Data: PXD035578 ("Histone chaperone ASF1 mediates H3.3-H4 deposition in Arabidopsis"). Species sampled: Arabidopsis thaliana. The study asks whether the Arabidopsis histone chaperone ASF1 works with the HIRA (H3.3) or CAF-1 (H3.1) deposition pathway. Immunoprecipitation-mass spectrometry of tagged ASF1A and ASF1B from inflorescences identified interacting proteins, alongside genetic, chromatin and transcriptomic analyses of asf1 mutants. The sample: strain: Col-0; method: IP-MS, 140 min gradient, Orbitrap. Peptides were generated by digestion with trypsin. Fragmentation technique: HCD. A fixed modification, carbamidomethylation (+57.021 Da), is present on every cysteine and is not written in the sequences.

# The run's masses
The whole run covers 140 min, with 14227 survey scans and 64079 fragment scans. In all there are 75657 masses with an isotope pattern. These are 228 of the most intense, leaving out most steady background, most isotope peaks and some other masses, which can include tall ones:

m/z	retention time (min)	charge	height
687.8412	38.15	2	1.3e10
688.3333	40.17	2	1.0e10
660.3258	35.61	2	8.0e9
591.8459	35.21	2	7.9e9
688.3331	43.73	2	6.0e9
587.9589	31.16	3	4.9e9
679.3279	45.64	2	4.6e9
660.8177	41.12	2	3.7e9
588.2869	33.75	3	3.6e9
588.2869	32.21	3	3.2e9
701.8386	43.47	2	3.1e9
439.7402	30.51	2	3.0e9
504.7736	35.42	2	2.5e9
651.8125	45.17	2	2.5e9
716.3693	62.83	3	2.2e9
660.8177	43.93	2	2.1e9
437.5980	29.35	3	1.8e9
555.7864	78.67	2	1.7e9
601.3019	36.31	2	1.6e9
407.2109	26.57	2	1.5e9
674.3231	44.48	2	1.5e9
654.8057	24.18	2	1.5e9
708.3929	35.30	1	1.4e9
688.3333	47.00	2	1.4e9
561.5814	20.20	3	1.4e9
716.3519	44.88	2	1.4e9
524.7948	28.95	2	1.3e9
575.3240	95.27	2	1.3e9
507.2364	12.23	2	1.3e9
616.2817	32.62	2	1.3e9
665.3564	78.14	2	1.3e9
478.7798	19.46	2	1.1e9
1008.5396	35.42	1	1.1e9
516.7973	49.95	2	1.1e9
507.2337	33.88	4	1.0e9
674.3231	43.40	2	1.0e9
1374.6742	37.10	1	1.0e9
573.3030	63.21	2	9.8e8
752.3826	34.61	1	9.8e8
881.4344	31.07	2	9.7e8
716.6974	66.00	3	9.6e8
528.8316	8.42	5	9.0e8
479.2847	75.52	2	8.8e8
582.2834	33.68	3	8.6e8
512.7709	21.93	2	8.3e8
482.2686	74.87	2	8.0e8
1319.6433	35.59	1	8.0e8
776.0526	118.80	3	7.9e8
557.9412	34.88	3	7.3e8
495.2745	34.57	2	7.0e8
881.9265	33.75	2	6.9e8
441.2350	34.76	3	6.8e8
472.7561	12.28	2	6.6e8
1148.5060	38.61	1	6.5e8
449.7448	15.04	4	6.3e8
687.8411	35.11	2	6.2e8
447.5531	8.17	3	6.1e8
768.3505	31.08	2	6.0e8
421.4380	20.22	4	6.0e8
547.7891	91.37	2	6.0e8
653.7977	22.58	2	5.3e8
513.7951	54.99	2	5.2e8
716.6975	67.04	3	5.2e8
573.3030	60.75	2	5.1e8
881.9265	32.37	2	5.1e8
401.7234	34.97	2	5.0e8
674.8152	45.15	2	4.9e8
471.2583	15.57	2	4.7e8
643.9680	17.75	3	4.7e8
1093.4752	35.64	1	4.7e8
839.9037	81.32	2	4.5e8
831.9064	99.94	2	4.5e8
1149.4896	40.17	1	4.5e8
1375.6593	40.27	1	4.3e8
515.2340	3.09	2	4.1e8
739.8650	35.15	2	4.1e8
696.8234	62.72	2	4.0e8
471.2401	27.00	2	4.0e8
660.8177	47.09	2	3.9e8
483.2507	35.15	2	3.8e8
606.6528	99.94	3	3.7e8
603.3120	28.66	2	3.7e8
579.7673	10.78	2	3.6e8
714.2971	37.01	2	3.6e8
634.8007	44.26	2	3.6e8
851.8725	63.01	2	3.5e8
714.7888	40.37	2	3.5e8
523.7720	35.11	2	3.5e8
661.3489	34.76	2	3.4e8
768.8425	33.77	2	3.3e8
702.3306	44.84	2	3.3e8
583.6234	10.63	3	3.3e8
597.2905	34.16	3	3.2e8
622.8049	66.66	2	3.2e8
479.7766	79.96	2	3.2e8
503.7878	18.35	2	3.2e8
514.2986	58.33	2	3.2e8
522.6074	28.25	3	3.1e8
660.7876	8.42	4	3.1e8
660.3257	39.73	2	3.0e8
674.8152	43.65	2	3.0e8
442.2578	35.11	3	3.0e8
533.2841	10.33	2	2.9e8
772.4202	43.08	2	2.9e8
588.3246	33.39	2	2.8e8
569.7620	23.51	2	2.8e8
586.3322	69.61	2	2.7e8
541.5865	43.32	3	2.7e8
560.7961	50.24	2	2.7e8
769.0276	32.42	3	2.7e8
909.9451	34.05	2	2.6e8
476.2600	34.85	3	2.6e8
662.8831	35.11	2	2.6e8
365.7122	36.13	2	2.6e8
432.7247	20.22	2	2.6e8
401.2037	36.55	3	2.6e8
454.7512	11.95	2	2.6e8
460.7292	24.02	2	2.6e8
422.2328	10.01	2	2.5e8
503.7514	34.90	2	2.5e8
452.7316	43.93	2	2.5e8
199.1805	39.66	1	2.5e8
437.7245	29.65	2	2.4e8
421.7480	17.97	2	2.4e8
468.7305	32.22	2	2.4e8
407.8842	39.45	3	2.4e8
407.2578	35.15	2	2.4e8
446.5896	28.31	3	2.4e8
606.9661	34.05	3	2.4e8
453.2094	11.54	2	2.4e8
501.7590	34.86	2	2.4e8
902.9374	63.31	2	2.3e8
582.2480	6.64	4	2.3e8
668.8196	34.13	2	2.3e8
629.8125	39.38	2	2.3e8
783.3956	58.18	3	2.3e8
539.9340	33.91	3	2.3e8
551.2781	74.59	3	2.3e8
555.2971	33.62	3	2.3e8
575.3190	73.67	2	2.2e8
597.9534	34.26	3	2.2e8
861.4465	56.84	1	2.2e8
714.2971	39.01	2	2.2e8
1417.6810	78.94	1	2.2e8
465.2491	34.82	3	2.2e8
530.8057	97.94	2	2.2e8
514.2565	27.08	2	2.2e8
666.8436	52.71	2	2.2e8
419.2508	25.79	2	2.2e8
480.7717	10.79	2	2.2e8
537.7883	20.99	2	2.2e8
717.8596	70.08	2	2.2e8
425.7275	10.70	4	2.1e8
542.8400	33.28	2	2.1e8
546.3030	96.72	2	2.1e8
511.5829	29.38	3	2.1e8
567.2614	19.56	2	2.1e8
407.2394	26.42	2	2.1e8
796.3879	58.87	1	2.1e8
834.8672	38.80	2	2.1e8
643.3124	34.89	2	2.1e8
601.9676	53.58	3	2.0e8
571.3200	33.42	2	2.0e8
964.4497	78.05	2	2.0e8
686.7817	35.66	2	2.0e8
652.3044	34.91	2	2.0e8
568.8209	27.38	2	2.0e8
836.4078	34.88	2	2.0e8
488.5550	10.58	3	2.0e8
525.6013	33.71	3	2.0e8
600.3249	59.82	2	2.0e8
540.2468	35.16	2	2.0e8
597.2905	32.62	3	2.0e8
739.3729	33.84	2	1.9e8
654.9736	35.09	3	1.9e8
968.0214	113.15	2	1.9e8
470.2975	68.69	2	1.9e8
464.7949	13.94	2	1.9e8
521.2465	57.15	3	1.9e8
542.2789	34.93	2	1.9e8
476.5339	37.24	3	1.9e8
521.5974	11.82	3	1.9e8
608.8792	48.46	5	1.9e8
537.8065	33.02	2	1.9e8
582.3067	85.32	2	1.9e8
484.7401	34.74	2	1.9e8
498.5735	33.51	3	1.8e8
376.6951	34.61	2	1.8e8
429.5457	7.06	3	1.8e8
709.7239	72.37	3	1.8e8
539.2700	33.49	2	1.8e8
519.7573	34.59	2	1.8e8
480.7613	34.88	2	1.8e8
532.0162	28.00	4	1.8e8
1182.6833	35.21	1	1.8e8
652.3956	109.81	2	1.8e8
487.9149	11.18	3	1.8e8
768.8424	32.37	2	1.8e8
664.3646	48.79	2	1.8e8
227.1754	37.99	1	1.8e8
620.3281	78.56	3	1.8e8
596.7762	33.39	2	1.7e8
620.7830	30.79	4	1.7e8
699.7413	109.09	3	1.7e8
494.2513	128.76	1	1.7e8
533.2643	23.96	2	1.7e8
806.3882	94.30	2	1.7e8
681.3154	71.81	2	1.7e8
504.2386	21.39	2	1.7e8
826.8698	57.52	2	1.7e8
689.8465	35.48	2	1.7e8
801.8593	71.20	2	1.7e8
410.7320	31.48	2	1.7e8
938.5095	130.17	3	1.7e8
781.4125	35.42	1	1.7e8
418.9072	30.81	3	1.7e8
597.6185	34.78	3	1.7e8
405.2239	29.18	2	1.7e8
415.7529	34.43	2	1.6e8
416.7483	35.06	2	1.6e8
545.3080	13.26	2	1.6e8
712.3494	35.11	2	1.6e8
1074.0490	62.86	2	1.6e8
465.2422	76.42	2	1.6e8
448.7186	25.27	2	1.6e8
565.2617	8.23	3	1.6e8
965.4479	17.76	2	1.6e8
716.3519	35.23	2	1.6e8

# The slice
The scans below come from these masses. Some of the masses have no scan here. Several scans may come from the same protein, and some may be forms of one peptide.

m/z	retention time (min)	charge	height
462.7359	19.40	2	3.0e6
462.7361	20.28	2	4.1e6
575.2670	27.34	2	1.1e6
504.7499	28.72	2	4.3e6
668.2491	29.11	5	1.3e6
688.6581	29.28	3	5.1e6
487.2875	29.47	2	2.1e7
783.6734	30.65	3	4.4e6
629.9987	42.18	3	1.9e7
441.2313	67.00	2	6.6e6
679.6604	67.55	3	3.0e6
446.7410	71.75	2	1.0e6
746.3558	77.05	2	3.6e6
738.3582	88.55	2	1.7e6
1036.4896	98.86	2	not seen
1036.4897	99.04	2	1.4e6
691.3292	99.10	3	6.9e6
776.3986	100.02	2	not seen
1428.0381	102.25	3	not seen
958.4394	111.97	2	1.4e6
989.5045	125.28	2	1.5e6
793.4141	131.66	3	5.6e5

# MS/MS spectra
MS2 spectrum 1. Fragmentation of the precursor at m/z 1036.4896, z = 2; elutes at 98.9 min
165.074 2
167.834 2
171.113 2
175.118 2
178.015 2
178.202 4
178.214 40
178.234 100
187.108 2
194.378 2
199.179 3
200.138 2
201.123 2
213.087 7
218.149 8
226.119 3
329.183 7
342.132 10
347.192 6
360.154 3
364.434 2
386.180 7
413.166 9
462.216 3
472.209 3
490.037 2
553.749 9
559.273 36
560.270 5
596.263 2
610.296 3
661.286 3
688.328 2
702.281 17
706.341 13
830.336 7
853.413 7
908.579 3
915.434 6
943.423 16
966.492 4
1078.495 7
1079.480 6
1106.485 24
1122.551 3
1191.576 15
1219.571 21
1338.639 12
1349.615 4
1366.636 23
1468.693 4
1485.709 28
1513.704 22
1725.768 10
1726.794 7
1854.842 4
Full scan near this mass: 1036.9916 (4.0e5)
Proposed peptide: RNDNSDQLYIFFPDEAK
Match confidence: high
Lower-ranked matches: none in contention
Source protein: DNA-directed RNA polymerases II and IV subunit 5A (NRPB5A, O81098)
Peaks accounted for:
- y5, 559.273
- y12, 1485.709
- b9, 1106.485
- b11, 1366.636
- b12, 1513.704
- b10, 1219.571
- b6, 702.281
- b8, 943.423
- a10, 1191.576
- y6, 706.341
- a11, 1338.639
- internal PDE, 342.132
- b14, 1725.768
- internal PDEA, 413.166
- b9++, 553.749
- y2, 218.149
- b3, 386.180
- internal PD, 213.087
- b7, 830.336
- y3-H2O, 329.183
- a9, 1078.495
- y7, 853.413
- y3, 347.192
- b11-NH3, 1349.615
- y8, 966.492
- b15, 1854.842
- y12-NH3, 1468.693
- internal FPD, 360.154
- b10++, 610.296
- b8++, 472.209
- y4, 462.216
- y6-H2O, 688.328
- y2-NH3, 201.123
- y2-H2O, 200.138

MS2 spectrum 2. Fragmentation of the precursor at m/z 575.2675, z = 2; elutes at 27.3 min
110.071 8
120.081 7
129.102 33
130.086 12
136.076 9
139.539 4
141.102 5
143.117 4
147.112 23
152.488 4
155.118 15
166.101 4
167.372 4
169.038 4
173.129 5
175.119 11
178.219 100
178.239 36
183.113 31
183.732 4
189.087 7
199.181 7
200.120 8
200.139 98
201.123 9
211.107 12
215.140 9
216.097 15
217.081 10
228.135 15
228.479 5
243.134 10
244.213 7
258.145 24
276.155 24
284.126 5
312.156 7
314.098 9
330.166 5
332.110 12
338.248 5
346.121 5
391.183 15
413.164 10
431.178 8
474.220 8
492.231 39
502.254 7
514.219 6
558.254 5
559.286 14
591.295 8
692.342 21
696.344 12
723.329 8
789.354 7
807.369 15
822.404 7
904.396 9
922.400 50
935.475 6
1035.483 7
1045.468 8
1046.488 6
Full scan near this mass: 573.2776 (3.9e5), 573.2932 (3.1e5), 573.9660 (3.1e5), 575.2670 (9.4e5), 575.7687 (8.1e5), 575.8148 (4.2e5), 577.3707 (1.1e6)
Proposed peptide: NLDDTVTDEK
Match confidence: high
Lower-ranked matches: none in contention
Source protein: Polyadenylate-binding protein 4 (PAB4, O22173)
Peaks accounted for:
- a2, 200.139
- y8, 922.400
- y4, 492.231
- y1-H2O, 129.102
- internal TV-H2O, 183.113
- y2-H2O, 258.145
- y2, 276.155
- y1, 147.112
- y6, 692.342
- y7, 807.369
- y3, 391.183
- b2, 228.135
- internal DDT, 332.110
- y1-NH3, 130.086
- b2-NH3, 211.107
- internal DT, 217.081
- internal TV, 201.123
- y8-H2O, 904.396
- internal DDT-H2O, 314.098
- y5, 591.295
- y4-H2O, 474.220
- internal DDTV, 431.178
- y7-H2O, 789.354
- y9, 1035.483
- internal DT-CO, 189.087
- internal TV-CO, 173.129

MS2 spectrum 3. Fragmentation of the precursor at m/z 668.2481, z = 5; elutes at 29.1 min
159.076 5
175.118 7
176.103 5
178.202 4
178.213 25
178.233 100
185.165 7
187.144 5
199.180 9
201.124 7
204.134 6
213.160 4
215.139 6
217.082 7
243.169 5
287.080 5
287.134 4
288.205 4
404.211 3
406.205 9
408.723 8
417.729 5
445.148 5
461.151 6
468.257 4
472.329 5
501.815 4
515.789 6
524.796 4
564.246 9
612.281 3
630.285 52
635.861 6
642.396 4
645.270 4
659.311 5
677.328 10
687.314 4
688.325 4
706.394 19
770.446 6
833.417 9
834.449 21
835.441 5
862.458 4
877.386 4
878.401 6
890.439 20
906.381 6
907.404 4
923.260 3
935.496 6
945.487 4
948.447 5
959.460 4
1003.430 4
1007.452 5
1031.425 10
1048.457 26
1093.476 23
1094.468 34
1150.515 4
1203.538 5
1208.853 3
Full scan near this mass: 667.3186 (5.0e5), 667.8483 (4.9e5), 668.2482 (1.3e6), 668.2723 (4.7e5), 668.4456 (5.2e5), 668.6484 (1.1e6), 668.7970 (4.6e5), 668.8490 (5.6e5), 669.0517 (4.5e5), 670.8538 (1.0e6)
Proposed peptide: unassigned

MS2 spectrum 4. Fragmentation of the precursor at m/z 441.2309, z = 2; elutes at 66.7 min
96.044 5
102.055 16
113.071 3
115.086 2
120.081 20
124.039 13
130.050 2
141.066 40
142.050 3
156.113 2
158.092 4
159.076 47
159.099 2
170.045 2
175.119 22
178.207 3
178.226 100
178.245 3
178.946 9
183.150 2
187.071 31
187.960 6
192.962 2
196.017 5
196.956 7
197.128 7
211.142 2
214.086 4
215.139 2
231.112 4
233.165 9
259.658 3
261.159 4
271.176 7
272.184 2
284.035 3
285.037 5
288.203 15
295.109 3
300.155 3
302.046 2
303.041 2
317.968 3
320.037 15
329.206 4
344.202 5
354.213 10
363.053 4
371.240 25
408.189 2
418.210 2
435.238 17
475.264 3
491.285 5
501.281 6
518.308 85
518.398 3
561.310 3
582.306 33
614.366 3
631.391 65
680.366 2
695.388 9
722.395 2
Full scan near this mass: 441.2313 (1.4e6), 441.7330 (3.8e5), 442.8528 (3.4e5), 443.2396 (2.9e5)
Proposed peptide: GELFM(+15.99)LR
Match confidence: high
Lower-ranked matches: none in contention
Source protein: Large ribosomal subunit protein uL29c (RPL29, Q9FJP3)
Peaks accounted for:
- y4-CH4SO, 518.308
- y5-CH4SO, 631.391
- a2, 159.076
- y4, 582.306
- b2, 187.071
- y3-CH4SO, 371.240
- y1, 175.119
- imm F, 120.081
- y3, 435.238
- imm E, 102.055
- y2, 288.203
- y5, 695.388
- y2-NH3, 271.176
- y1-NH3, 158.092
- b3, 300.155
- y3-NH3, 418.210

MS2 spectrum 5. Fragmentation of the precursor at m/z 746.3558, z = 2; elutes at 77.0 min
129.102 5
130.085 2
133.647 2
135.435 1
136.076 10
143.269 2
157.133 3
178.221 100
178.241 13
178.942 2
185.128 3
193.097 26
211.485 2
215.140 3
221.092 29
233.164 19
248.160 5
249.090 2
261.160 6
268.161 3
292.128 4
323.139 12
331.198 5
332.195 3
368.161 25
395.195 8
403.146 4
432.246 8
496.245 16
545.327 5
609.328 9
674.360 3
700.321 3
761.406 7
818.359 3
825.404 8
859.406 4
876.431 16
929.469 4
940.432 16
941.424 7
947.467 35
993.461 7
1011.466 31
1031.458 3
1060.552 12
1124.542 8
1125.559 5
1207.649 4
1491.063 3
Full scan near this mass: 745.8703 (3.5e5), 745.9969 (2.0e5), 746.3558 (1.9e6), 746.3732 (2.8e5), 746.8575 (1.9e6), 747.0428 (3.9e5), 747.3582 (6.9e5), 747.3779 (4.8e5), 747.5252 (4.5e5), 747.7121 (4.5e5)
Proposed peptide: GYFIADSELTM(+15.99)TK
Match confidence: high
Lower-ranked matches: none in contention
Source protein: DNA-directed RNA polymerases II and IV subunit 5A (NRPB5A, O81098)
Peaks accounted for:
- y9-CH4SO, 947.467
- y9, 1011.466
- b2, 221.092
- a2, 193.097
- b3, 368.161
- y4, 496.245
- y8, 940.432
- y8-CH4SO, 876.431
- y10-CH4SO, 1060.552
- imm Y, 136.076
- y5, 609.328
- y4-CH4SO, 432.246
- y3, 395.195
- y7, 825.404
- y10, 1124.542
- y7-CH4SO, 761.406
- y9-H2O, 993.461
- y5-CH4SO, 545.327
- y3-CH4SO, 331.198
- y1-H2O, 129.102
- y2, 248.160
- internal ADSE, 403.146
- internal FIA, 332.195
- y1-NH3, 130.085

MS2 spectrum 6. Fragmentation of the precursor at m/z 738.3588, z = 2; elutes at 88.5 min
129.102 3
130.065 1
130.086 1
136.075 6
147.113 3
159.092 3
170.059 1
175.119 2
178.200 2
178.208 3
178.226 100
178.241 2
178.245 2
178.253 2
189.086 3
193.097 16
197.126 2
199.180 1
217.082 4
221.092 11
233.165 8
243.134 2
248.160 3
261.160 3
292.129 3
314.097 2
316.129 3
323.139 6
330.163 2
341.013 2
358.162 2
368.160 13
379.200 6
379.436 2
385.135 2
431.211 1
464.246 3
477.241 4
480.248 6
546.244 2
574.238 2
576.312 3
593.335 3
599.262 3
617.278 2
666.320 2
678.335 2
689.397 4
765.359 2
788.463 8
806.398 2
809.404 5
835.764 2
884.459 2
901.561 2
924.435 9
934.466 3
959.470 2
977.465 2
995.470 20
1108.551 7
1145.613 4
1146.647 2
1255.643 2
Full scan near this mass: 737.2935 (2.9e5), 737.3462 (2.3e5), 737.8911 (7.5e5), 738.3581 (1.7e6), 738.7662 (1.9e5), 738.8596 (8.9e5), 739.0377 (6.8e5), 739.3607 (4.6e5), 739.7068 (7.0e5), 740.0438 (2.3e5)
Compared with scan 5, the neutral mass is about 15.99 Da lighter. The peaks in common include that scan's b2, b3 and y2. Moved by the same mass: scan 5's y3 to 379.200, y4 to 480.248, y5 to 593.335, y7 to 809.404, y8 to 924.435.
Proposed peptide: GYFIADSELTMTK
Match confidence: high
Lower-ranked matches: none in contention
Source protein: DNA-directed RNA polymerases II and IV subunit 5A (NRPB5A, O81098)
Peaks accounted for:
- y9, 995.470
- a2, 193.097
- b3, 368.160
- b2, 221.092
- y8, 924.435
- y10, 1108.551
- imm Y, 136.075
- y4, 480.248
- y3, 379.200
- y7, 809.404
- y5, 593.335
- y2, 248.160
- y1-H2O, 129.102
- y5-NH3, 576.312
- y1, 147.113
- y9-H2O, 977.465
- internal SEL, 330.163
- internal SELT, 431.211
- y1-NH3, 130.086

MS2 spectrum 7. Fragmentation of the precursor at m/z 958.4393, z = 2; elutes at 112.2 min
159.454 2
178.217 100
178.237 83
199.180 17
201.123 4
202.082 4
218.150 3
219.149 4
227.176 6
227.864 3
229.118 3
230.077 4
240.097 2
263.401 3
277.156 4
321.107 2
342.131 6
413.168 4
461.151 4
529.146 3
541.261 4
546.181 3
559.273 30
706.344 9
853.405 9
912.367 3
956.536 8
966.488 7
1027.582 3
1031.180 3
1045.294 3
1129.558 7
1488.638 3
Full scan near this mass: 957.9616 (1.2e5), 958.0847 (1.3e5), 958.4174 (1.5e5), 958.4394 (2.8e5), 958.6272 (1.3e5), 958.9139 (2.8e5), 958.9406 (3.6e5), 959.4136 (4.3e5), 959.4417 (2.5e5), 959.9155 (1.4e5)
Compared with scan 1, the neutral mass is about 156.10 Da lighter. Shared peaks include that scan's y2, y5, y6, y7 and y8. Shifted by that mass: that scan's b3 to 230.077 (b2 here), b6 to 546.181 (b5 here).
Proposed peptide: NDNSDQLYIFFPDEAK
Match confidence: high
Lower-ranked matches: none in contention
Source protein: DNA-directed RNA polymerases II and IV subunit 5A (NRPB5A, O81098)
Peaks accounted for:
- y5, 559.273
- y6, 706.344
- y7, 853.405
- y8, 966.488
- y9, 1129.558
- internal PDE, 342.131
- b2, 230.077
- y5-H2O, 541.261
- internal PDEA, 413.168
- a2, 202.082
- y2-NH3, 201.123
- b5, 546.181
- b5-NH3, 529.146
- y2, 218.150

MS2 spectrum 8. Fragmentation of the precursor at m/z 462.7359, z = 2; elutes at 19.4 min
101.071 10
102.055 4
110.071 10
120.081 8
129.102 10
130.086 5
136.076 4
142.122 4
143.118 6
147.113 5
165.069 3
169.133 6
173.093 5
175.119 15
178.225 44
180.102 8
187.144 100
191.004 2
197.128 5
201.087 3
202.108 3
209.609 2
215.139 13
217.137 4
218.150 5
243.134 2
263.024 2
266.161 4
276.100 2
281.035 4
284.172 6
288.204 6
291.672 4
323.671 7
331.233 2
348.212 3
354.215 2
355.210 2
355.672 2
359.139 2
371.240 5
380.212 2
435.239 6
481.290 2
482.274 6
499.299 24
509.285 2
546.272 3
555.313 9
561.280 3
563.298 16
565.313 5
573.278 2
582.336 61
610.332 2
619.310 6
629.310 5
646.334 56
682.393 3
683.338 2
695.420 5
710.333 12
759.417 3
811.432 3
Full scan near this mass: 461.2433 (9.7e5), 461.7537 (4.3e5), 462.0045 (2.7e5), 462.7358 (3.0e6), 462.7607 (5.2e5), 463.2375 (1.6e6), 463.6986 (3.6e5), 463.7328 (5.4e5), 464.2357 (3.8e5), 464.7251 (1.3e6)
Proposed peptide: TLM(+15.99)QM(+15.99)LR
Match confidence: high
Lower-ranked matches: none in contention
Source protein: DNA-directed RNA polymerases II and IV subunit 5A (NRPB5A, O81098)
Peaks accounted for:
- a2, 187.144
- y5-CH4SO, 646.334
- y4-CH4SO, 499.299
- y4, 563.298
- y1, 175.119
- b2, 215.139
- y5, 710.333
- imm Q, 101.071
- y5-CH4SO++, 323.671
- y2, 288.204
- y3, 435.239
- y3-CH4SO, 371.240
- b2-H2O, 197.128
- y6-CH4SO, 759.417
- y4-NH3, 546.272
- y5++, 355.672

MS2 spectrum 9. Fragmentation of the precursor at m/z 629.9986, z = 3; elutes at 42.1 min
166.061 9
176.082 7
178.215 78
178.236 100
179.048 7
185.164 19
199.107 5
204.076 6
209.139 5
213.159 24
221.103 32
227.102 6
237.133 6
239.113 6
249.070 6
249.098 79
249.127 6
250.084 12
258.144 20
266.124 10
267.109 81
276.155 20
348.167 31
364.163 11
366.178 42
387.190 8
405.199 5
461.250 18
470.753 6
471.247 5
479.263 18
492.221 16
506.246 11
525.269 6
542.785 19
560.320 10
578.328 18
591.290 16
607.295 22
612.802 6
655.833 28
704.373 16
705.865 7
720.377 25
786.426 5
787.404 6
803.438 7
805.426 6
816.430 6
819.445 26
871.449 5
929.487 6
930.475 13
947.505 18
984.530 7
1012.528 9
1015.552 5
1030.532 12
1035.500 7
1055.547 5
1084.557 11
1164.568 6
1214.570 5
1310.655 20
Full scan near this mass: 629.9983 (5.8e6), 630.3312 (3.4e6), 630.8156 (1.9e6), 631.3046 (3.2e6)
Proposed peptide: EHVLVPEHQVLTTEEK
Match confidence: high
Lower-ranked matches: none in contention
Source protein: DNA-directed RNA polymerases II and IV subunit 5A (NRPB5A, O81098)
Peaks accounted for:
- b2, 267.109
- b2-H2O, 249.098
- b3, 366.178
- b3-H2O, 348.167
- y11++, 655.833
- y7, 819.445
- y6, 720.377
- internal VL, 213.159
- y5, 607.295
- y2, 276.155
- y11, 1310.655
- y2-H2O, 258.144
- y9++, 542.785
- internal VL-CO, 185.164
- b4-H2O, 461.250
- b4, 479.263
- y8, 947.505
- b5, 578.328
- internal PEHQ, 492.221
- internal PEHQV, 591.290
- internal PEHQVL, 704.373
- y8-NH3, 930.475
- y9, 1084.557
- y4, 506.246
- internal PEH, 364.163
- b5-H2O, 560.320
- internal HQ, 266.124
- y3-H2O, 387.190
- y8-H2O, 929.487
- a2, 239.113
- internal PE, 227.102
- internal HV, 237.133
- b8++, 471.247
- y3, 405.199
- internal PE-CO, 199.107
- internal HV-CO, 209.139
- b15++, 871.449

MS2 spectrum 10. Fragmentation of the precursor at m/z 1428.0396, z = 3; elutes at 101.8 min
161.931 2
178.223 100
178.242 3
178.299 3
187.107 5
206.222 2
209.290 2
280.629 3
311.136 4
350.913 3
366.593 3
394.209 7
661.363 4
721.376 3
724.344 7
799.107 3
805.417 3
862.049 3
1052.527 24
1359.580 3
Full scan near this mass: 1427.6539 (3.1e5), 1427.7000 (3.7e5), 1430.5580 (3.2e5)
Proposed peptide: no confident match

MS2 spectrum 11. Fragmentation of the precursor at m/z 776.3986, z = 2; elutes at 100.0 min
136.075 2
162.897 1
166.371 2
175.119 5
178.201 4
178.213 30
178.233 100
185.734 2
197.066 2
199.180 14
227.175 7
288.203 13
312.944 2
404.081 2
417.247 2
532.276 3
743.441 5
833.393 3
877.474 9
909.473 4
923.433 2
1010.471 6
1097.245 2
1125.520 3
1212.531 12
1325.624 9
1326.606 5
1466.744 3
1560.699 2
Proposed peptide: LIISDSYLDDELR
Match confidence: high
Lower-ranked matches: none in contention
Source protein: DDT domain-containing protein PTM (PTM, F4JYC8)
Peaks accounted for:
- a2, 199.180
- y2, 288.203
- y10, 1212.531
- y11, 1325.624
- b2, 227.175
- y8, 1010.471
- y1, 175.119
- y9, 1125.520
- y4, 532.276
- y3, 417.247
- y7, 923.433
- imm Y, 136.075

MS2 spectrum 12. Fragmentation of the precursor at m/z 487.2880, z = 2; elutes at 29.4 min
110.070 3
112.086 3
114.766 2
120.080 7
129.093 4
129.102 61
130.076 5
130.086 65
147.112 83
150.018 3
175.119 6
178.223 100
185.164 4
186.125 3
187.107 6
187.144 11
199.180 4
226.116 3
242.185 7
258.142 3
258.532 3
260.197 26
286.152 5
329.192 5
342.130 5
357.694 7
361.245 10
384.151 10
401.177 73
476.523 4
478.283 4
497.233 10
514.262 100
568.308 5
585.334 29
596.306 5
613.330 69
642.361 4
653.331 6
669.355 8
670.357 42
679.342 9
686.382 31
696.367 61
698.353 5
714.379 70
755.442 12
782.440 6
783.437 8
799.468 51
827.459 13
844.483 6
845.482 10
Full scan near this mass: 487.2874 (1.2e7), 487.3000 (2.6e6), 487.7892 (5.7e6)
Proposed peptide: REDLVTLK
Match confidence: high
Lower-ranked matches: none in contention
Source protein: DNA-directed RNA polymerases II and IV subunit 5A (NRPB5A, O81098)
Peaks accounted for:
- b4, 514.262
- y1, 147.112
- b3, 401.177
- b6, 714.379
- b5, 613.330
- y1-NH3, 130.086
- y1-H2O, 129.102
- b6-H2O, 696.367
- a7, 799.468
- a6, 686.382
- a5, 585.334
- y2, 260.197
- b7, 827.459
- b4-NH3, 497.233
- b3-NH3, 384.151
- y3, 361.245
- b6++, 357.694
- y2-H2O, 242.185
- b5-NH3, 596.306
- b2, 286.152
- precursor-H2O++, 478.283
- imm R-NH3, 112.086

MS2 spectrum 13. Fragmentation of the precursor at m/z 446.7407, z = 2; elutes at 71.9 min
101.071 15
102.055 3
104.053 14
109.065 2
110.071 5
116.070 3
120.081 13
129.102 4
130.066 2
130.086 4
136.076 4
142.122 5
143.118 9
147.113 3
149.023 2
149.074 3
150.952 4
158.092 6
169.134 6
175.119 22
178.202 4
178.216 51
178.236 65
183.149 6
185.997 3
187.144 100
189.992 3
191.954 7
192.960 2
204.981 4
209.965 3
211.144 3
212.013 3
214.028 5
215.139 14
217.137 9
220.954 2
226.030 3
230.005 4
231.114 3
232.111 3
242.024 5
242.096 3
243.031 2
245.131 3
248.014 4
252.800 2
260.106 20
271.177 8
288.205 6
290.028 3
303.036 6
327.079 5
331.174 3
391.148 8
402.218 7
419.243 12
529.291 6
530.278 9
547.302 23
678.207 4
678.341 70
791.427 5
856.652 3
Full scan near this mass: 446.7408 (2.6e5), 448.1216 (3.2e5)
Compared with scan 8, this peptide measures about 31.99 Da lighter. Shared peaks include that scan's b2, y1 and y2. Shifted by that mass: scan 8's y5 to 678.341.
Proposed peptide: TLMQMLR
Match confidence: high
Lower-ranked matches: none in contention
Source protein: DNA-directed RNA polymerases II and IV subunit 5A (NRPB5A, O81098)
Peaks accounted for:
- a2, 187.144
- y5, 678.341
- y4, 547.302
- y1, 175.119
- internal MQ, 260.106
- imm Q, 101.071
- b2, 215.139
- imm M, 104.053
- y3, 419.243
- internal LM-CO, 217.137
- y4-NH3, 530.278
- y2-NH3, 271.177
- internal MQM, 391.148
- y3-NH3, 402.218
- y4-H2O, 529.291
- y1-NH3, 158.092
- y2, 288.205
- y6, 791.427
- internal LM, 245.131
- internal MQ-CO, 232.111

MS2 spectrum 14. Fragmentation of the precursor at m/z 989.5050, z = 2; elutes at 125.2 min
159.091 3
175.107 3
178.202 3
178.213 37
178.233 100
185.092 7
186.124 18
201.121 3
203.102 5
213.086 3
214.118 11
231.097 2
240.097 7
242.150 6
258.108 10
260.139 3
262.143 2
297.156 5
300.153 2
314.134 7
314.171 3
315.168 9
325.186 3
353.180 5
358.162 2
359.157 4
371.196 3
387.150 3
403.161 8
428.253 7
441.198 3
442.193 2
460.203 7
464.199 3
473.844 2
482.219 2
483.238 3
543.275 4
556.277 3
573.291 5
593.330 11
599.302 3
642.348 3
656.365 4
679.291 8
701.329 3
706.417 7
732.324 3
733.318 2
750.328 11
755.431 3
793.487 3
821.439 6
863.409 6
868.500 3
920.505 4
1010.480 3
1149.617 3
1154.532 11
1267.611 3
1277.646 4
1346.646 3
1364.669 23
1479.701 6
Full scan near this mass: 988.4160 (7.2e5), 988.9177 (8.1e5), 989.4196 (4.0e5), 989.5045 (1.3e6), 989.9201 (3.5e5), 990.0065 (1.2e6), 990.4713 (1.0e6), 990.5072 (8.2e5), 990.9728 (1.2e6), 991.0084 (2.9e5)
Proposed peptide: TTEQLQEEVVDLKGELF
Match confidence: high
Lower-ranked matches: none in contention
Source protein: Large ribosomal subunit protein uL29c (RPL29, Q9FJP3)
Peaks accounted for:
- y5, 593.330
- b2-H2O, 185.092
- y6, 706.417
- b4, 460.203
- b3-H2O, 314.134
- y7, 821.439
- b5, 573.291
- b2, 203.102
- y8, 920.505
- y11, 1277.646
- a2, 175.107
- b4-H2O, 442.193

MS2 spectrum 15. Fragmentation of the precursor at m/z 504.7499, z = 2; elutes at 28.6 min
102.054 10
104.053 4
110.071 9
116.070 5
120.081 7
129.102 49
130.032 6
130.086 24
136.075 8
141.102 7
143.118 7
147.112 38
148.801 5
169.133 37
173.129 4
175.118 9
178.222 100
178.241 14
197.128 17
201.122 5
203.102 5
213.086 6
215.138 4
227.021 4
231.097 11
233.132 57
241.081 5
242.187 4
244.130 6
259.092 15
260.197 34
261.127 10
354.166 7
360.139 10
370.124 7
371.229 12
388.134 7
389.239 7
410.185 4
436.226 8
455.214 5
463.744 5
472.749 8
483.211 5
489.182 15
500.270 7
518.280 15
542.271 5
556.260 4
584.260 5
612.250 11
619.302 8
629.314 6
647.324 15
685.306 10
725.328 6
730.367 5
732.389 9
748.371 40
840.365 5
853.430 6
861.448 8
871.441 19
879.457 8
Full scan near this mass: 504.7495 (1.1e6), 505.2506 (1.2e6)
Proposed peptide: M(+15.99)LTEEELK
Match confidence: high
Lower-ranked matches: none in contention
Source protein: DNA-directed RNA polymerases II and IV subunit 5A (NRPB5A, O81098)
Peaks accounted for:
- a2, 233.132
- y1-H2O, 129.102
- y6, 748.371
- y1, 147.112
- y2, 260.197
- y1-NH3, 130.086
- b2-CH4SO, 197.128
- y5, 647.324
- internal TEEE, 489.182
- y4, 518.280
- y3-H2O, 371.229
- b6-CH4SO, 685.306
- b2, 261.127
- internal TEE, 360.139
- imm E, 102.054
- precursor-CH4SO++, 472.749
- y7, 861.448
- y4-H2O, 500.270
- internal EEE-H2O, 370.124
- internal EEE, 388.134
- y3, 389.239
- y5-H2O, 629.314
- y6-H2O, 730.367
- y2-H2O, 242.187
- imm M, 104.053
- b5-CH4SO, 556.260

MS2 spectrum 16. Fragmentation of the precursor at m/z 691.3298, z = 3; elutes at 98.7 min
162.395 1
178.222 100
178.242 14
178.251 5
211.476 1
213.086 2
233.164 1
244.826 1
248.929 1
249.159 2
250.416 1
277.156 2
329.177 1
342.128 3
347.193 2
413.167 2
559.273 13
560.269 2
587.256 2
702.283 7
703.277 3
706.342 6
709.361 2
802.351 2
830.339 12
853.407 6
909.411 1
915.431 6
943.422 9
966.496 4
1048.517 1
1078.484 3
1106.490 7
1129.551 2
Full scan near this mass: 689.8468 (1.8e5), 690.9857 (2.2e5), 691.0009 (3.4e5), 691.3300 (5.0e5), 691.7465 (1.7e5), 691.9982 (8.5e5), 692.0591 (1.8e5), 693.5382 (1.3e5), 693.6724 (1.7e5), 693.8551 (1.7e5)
The same neutral mass as scan 1, in a different charge state and at about the same time. The peaks in common include that scan's b7, b8, b9, y3, y5, y6, y7 and y8.
Proposed peptide: RNDNSDQLYIFFPDEAK
Match confidence: high
Lower-ranked matches: none in contention
Source protein: DNA-directed RNA polymerases II and IV subunit 5A (NRPB5A, O81098)
Peaks accounted for:
- y5, 559.273
- b7, 830.339
- b8, 943.422
- b6, 702.283
- b9, 1106.490
- y6, 706.342
- a8, 915.431
- y7, 853.407
- y8, 966.496
- internal PDE, 342.128
- internal PDEA, 413.167
- y9, 1129.551
- y3, 347.193
- b5, 587.256

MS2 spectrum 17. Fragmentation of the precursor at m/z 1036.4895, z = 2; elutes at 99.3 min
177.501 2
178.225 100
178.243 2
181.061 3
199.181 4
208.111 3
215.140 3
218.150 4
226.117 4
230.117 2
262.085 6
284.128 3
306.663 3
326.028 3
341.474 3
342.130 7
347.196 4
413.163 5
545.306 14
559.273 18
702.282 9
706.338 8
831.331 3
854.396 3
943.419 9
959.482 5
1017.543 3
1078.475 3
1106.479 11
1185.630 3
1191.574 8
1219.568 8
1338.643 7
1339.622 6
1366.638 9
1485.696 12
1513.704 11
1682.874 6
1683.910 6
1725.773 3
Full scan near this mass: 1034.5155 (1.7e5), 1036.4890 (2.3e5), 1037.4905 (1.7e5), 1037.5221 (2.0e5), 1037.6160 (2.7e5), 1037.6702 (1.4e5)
Same precursor as scan 1 and at about the same time. The peaks in common include scan 1's b10, b11, b12, b14, y2, y3, y5 and y6.
Proposed peptide: RNDNSDQLYIFFPDEAK
Match confidence: high
Lower-ranked matches: none in contention
Source protein: DNA-directed RNA polymerases II and IV subunit 5A (NRPB5A, O81098)
Peaks accounted for:
- y5, 559.273
- b12, 1513.704
- b9, 1106.479
- b8, 943.419
- b11, 1366.638
- b6, 702.282
- a10, 1191.574
- b10, 1219.568
- y6, 706.338
- a11, 1338.643
- internal PDE, 342.130
- internal PDEA, 413.163
- y2, 218.150
- y3, 347.196
- b14, 1725.773
- b14-H2O++, 854.396

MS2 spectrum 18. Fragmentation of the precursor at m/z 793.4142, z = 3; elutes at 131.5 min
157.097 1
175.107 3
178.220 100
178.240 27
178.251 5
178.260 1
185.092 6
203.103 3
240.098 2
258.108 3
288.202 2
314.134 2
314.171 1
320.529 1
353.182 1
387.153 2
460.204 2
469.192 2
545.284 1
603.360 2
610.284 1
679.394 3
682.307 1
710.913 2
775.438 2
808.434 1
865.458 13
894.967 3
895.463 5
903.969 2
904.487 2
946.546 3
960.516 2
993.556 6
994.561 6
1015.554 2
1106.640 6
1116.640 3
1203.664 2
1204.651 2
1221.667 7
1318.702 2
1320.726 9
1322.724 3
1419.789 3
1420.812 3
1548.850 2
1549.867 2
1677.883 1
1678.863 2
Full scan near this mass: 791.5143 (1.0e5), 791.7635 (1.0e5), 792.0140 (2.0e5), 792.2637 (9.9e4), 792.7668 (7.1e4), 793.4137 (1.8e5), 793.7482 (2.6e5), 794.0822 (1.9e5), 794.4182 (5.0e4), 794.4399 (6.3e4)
Compared with scan 14, the neutral mass is about 400.23 Da heavier. The peaks in common include that scan's b2 and b4. Shifted by that mass: that scan's y5 to 993.556 (y8 here), y6 to 1106.640 (y9 here), y7 to 1221.667 (y10 here), y8 to 1320.726 (y11 here), y11 to 1677.883 (y14 here).
Proposed peptide: TTEQLQEEVVDLKGELFMLR
Match confidence: high
Lower-ranked matches: none in contention
Source protein: Large ribosomal subunit protein uL29c (RPL29, Q9FJP3)
Peaks accounted for:
- y7, 865.458
- y11, 1320.726
- y10, 1221.667
- y9, 1106.640
- y8 isotope, 994.561
- b2-H2O, 185.092
- y8, 993.556
- y15-NH3++ isotope, 895.463
- y12, 1419.789
- a2, 175.107
- b2, 203.103
- y5, 679.394
- y15-NH3++, 894.967
- y13, 1548.850
- y10-NH3, 1204.651
- b3-H2O, 314.134
- y2, 288.202
- internal QEE, 387.153
- y10-H2O, 1203.664
- b4, 460.204
- y14, 1677.883
- y6, 808.434
- internal VVD, 314.171

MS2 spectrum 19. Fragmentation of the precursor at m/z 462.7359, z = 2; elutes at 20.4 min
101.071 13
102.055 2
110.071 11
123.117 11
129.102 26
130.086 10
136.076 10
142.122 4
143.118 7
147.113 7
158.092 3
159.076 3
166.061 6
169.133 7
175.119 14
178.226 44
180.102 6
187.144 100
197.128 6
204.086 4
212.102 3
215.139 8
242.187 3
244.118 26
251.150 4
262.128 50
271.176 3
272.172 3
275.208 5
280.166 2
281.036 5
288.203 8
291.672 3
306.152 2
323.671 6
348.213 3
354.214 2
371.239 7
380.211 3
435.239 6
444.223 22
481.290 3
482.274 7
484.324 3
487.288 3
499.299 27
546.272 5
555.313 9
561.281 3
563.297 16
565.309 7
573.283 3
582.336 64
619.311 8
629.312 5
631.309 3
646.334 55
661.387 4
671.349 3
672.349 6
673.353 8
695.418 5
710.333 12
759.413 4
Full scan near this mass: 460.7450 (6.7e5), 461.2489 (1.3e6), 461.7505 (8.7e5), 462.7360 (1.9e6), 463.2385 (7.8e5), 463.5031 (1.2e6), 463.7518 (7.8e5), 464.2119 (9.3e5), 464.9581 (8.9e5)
Same precursor as scan 8. Shared peaks include scan 8's b2, y1, y2, y3, y4 and y5.
Proposed peptide: TLM(+15.99)QM(+15.99)LR
Match confidence: high
Lower-ranked matches: none in contention
Source protein: DNA-directed RNA polymerases II and IV subunit 5A (NRPB5A, O81098)
Peaks accounted for:
- a2, 187.144
- y5-CH4SO, 646.334
- y4-CH4SO, 499.299
- y4, 563.297
- y1, 175.119
- imm Q, 101.071
- y5, 710.333
- y2, 288.203
- b2, 215.139
- y3-CH4SO, 371.239
- b2-H2O, 197.128
- y3, 435.239
- y4-NH3, 546.272
- y6-CH4SO, 759.413
- y1-NH3, 158.092
- y2-NH3, 271.176

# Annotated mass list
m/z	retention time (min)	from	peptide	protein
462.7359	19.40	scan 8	TLM(+15.99)QM(+15.99)LR	NRPB5A
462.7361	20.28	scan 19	TLM(+15.99)QM(+15.99)LR	NRPB5A
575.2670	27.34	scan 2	NLDDTVTDEK	PAB4
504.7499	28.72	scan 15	M(+15.99)LTEEELK	NRPB5A
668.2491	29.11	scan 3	unknown	-
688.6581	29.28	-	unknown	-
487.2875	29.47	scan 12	REDLVTLK	NRPB5A
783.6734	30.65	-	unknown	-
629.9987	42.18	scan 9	EHVLVPEHQVLTTEEK	NRPB5A
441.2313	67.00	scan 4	GELFM(+15.99)LR	RPL29
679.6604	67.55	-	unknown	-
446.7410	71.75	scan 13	TLMQMLR	NRPB5A
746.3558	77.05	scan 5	GYFIADSELTM(+15.99)TK	NRPB5A
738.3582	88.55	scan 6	GYFIADSELTMTK	NRPB5A
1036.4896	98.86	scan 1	RNDNSDQLYIFFPDEAK	NRPB5A
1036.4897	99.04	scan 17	RNDNSDQLYIFFPDEAK	NRPB5A
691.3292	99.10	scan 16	RNDNSDQLYIFFPDEAK	NRPB5A
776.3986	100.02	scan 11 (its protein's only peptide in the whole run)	LIISDSYLDDELR	PTM (rests on one peptide)
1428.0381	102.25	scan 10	unknown	-
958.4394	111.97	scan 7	NDNSDQLYIFFPDEAK	NRPB5A
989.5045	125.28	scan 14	TTEQLQEEVVDLKGELF	RPL29
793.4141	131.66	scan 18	TTEQLQEEVVDLKGELFMLR	RPL29

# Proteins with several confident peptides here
- Scans 1, 5, 6, 7, 8, 9, 12, 13, 15, 16, 17 and 19: 7 peptides of DNA-directed RNA polymerases II and IV subunit 5A (NRPB5A, O81098). These scans cover residues 1-8, 16-22, 25-37, 50-57, 60-76 and 136-151 of its 205 residues.
- Scans 4, 14 and 18: 3 peptides of Large ribosomal subunit protein uL29c (RPL29, Q9FJP3). These scans cover residues 74-93 of its 173 residues.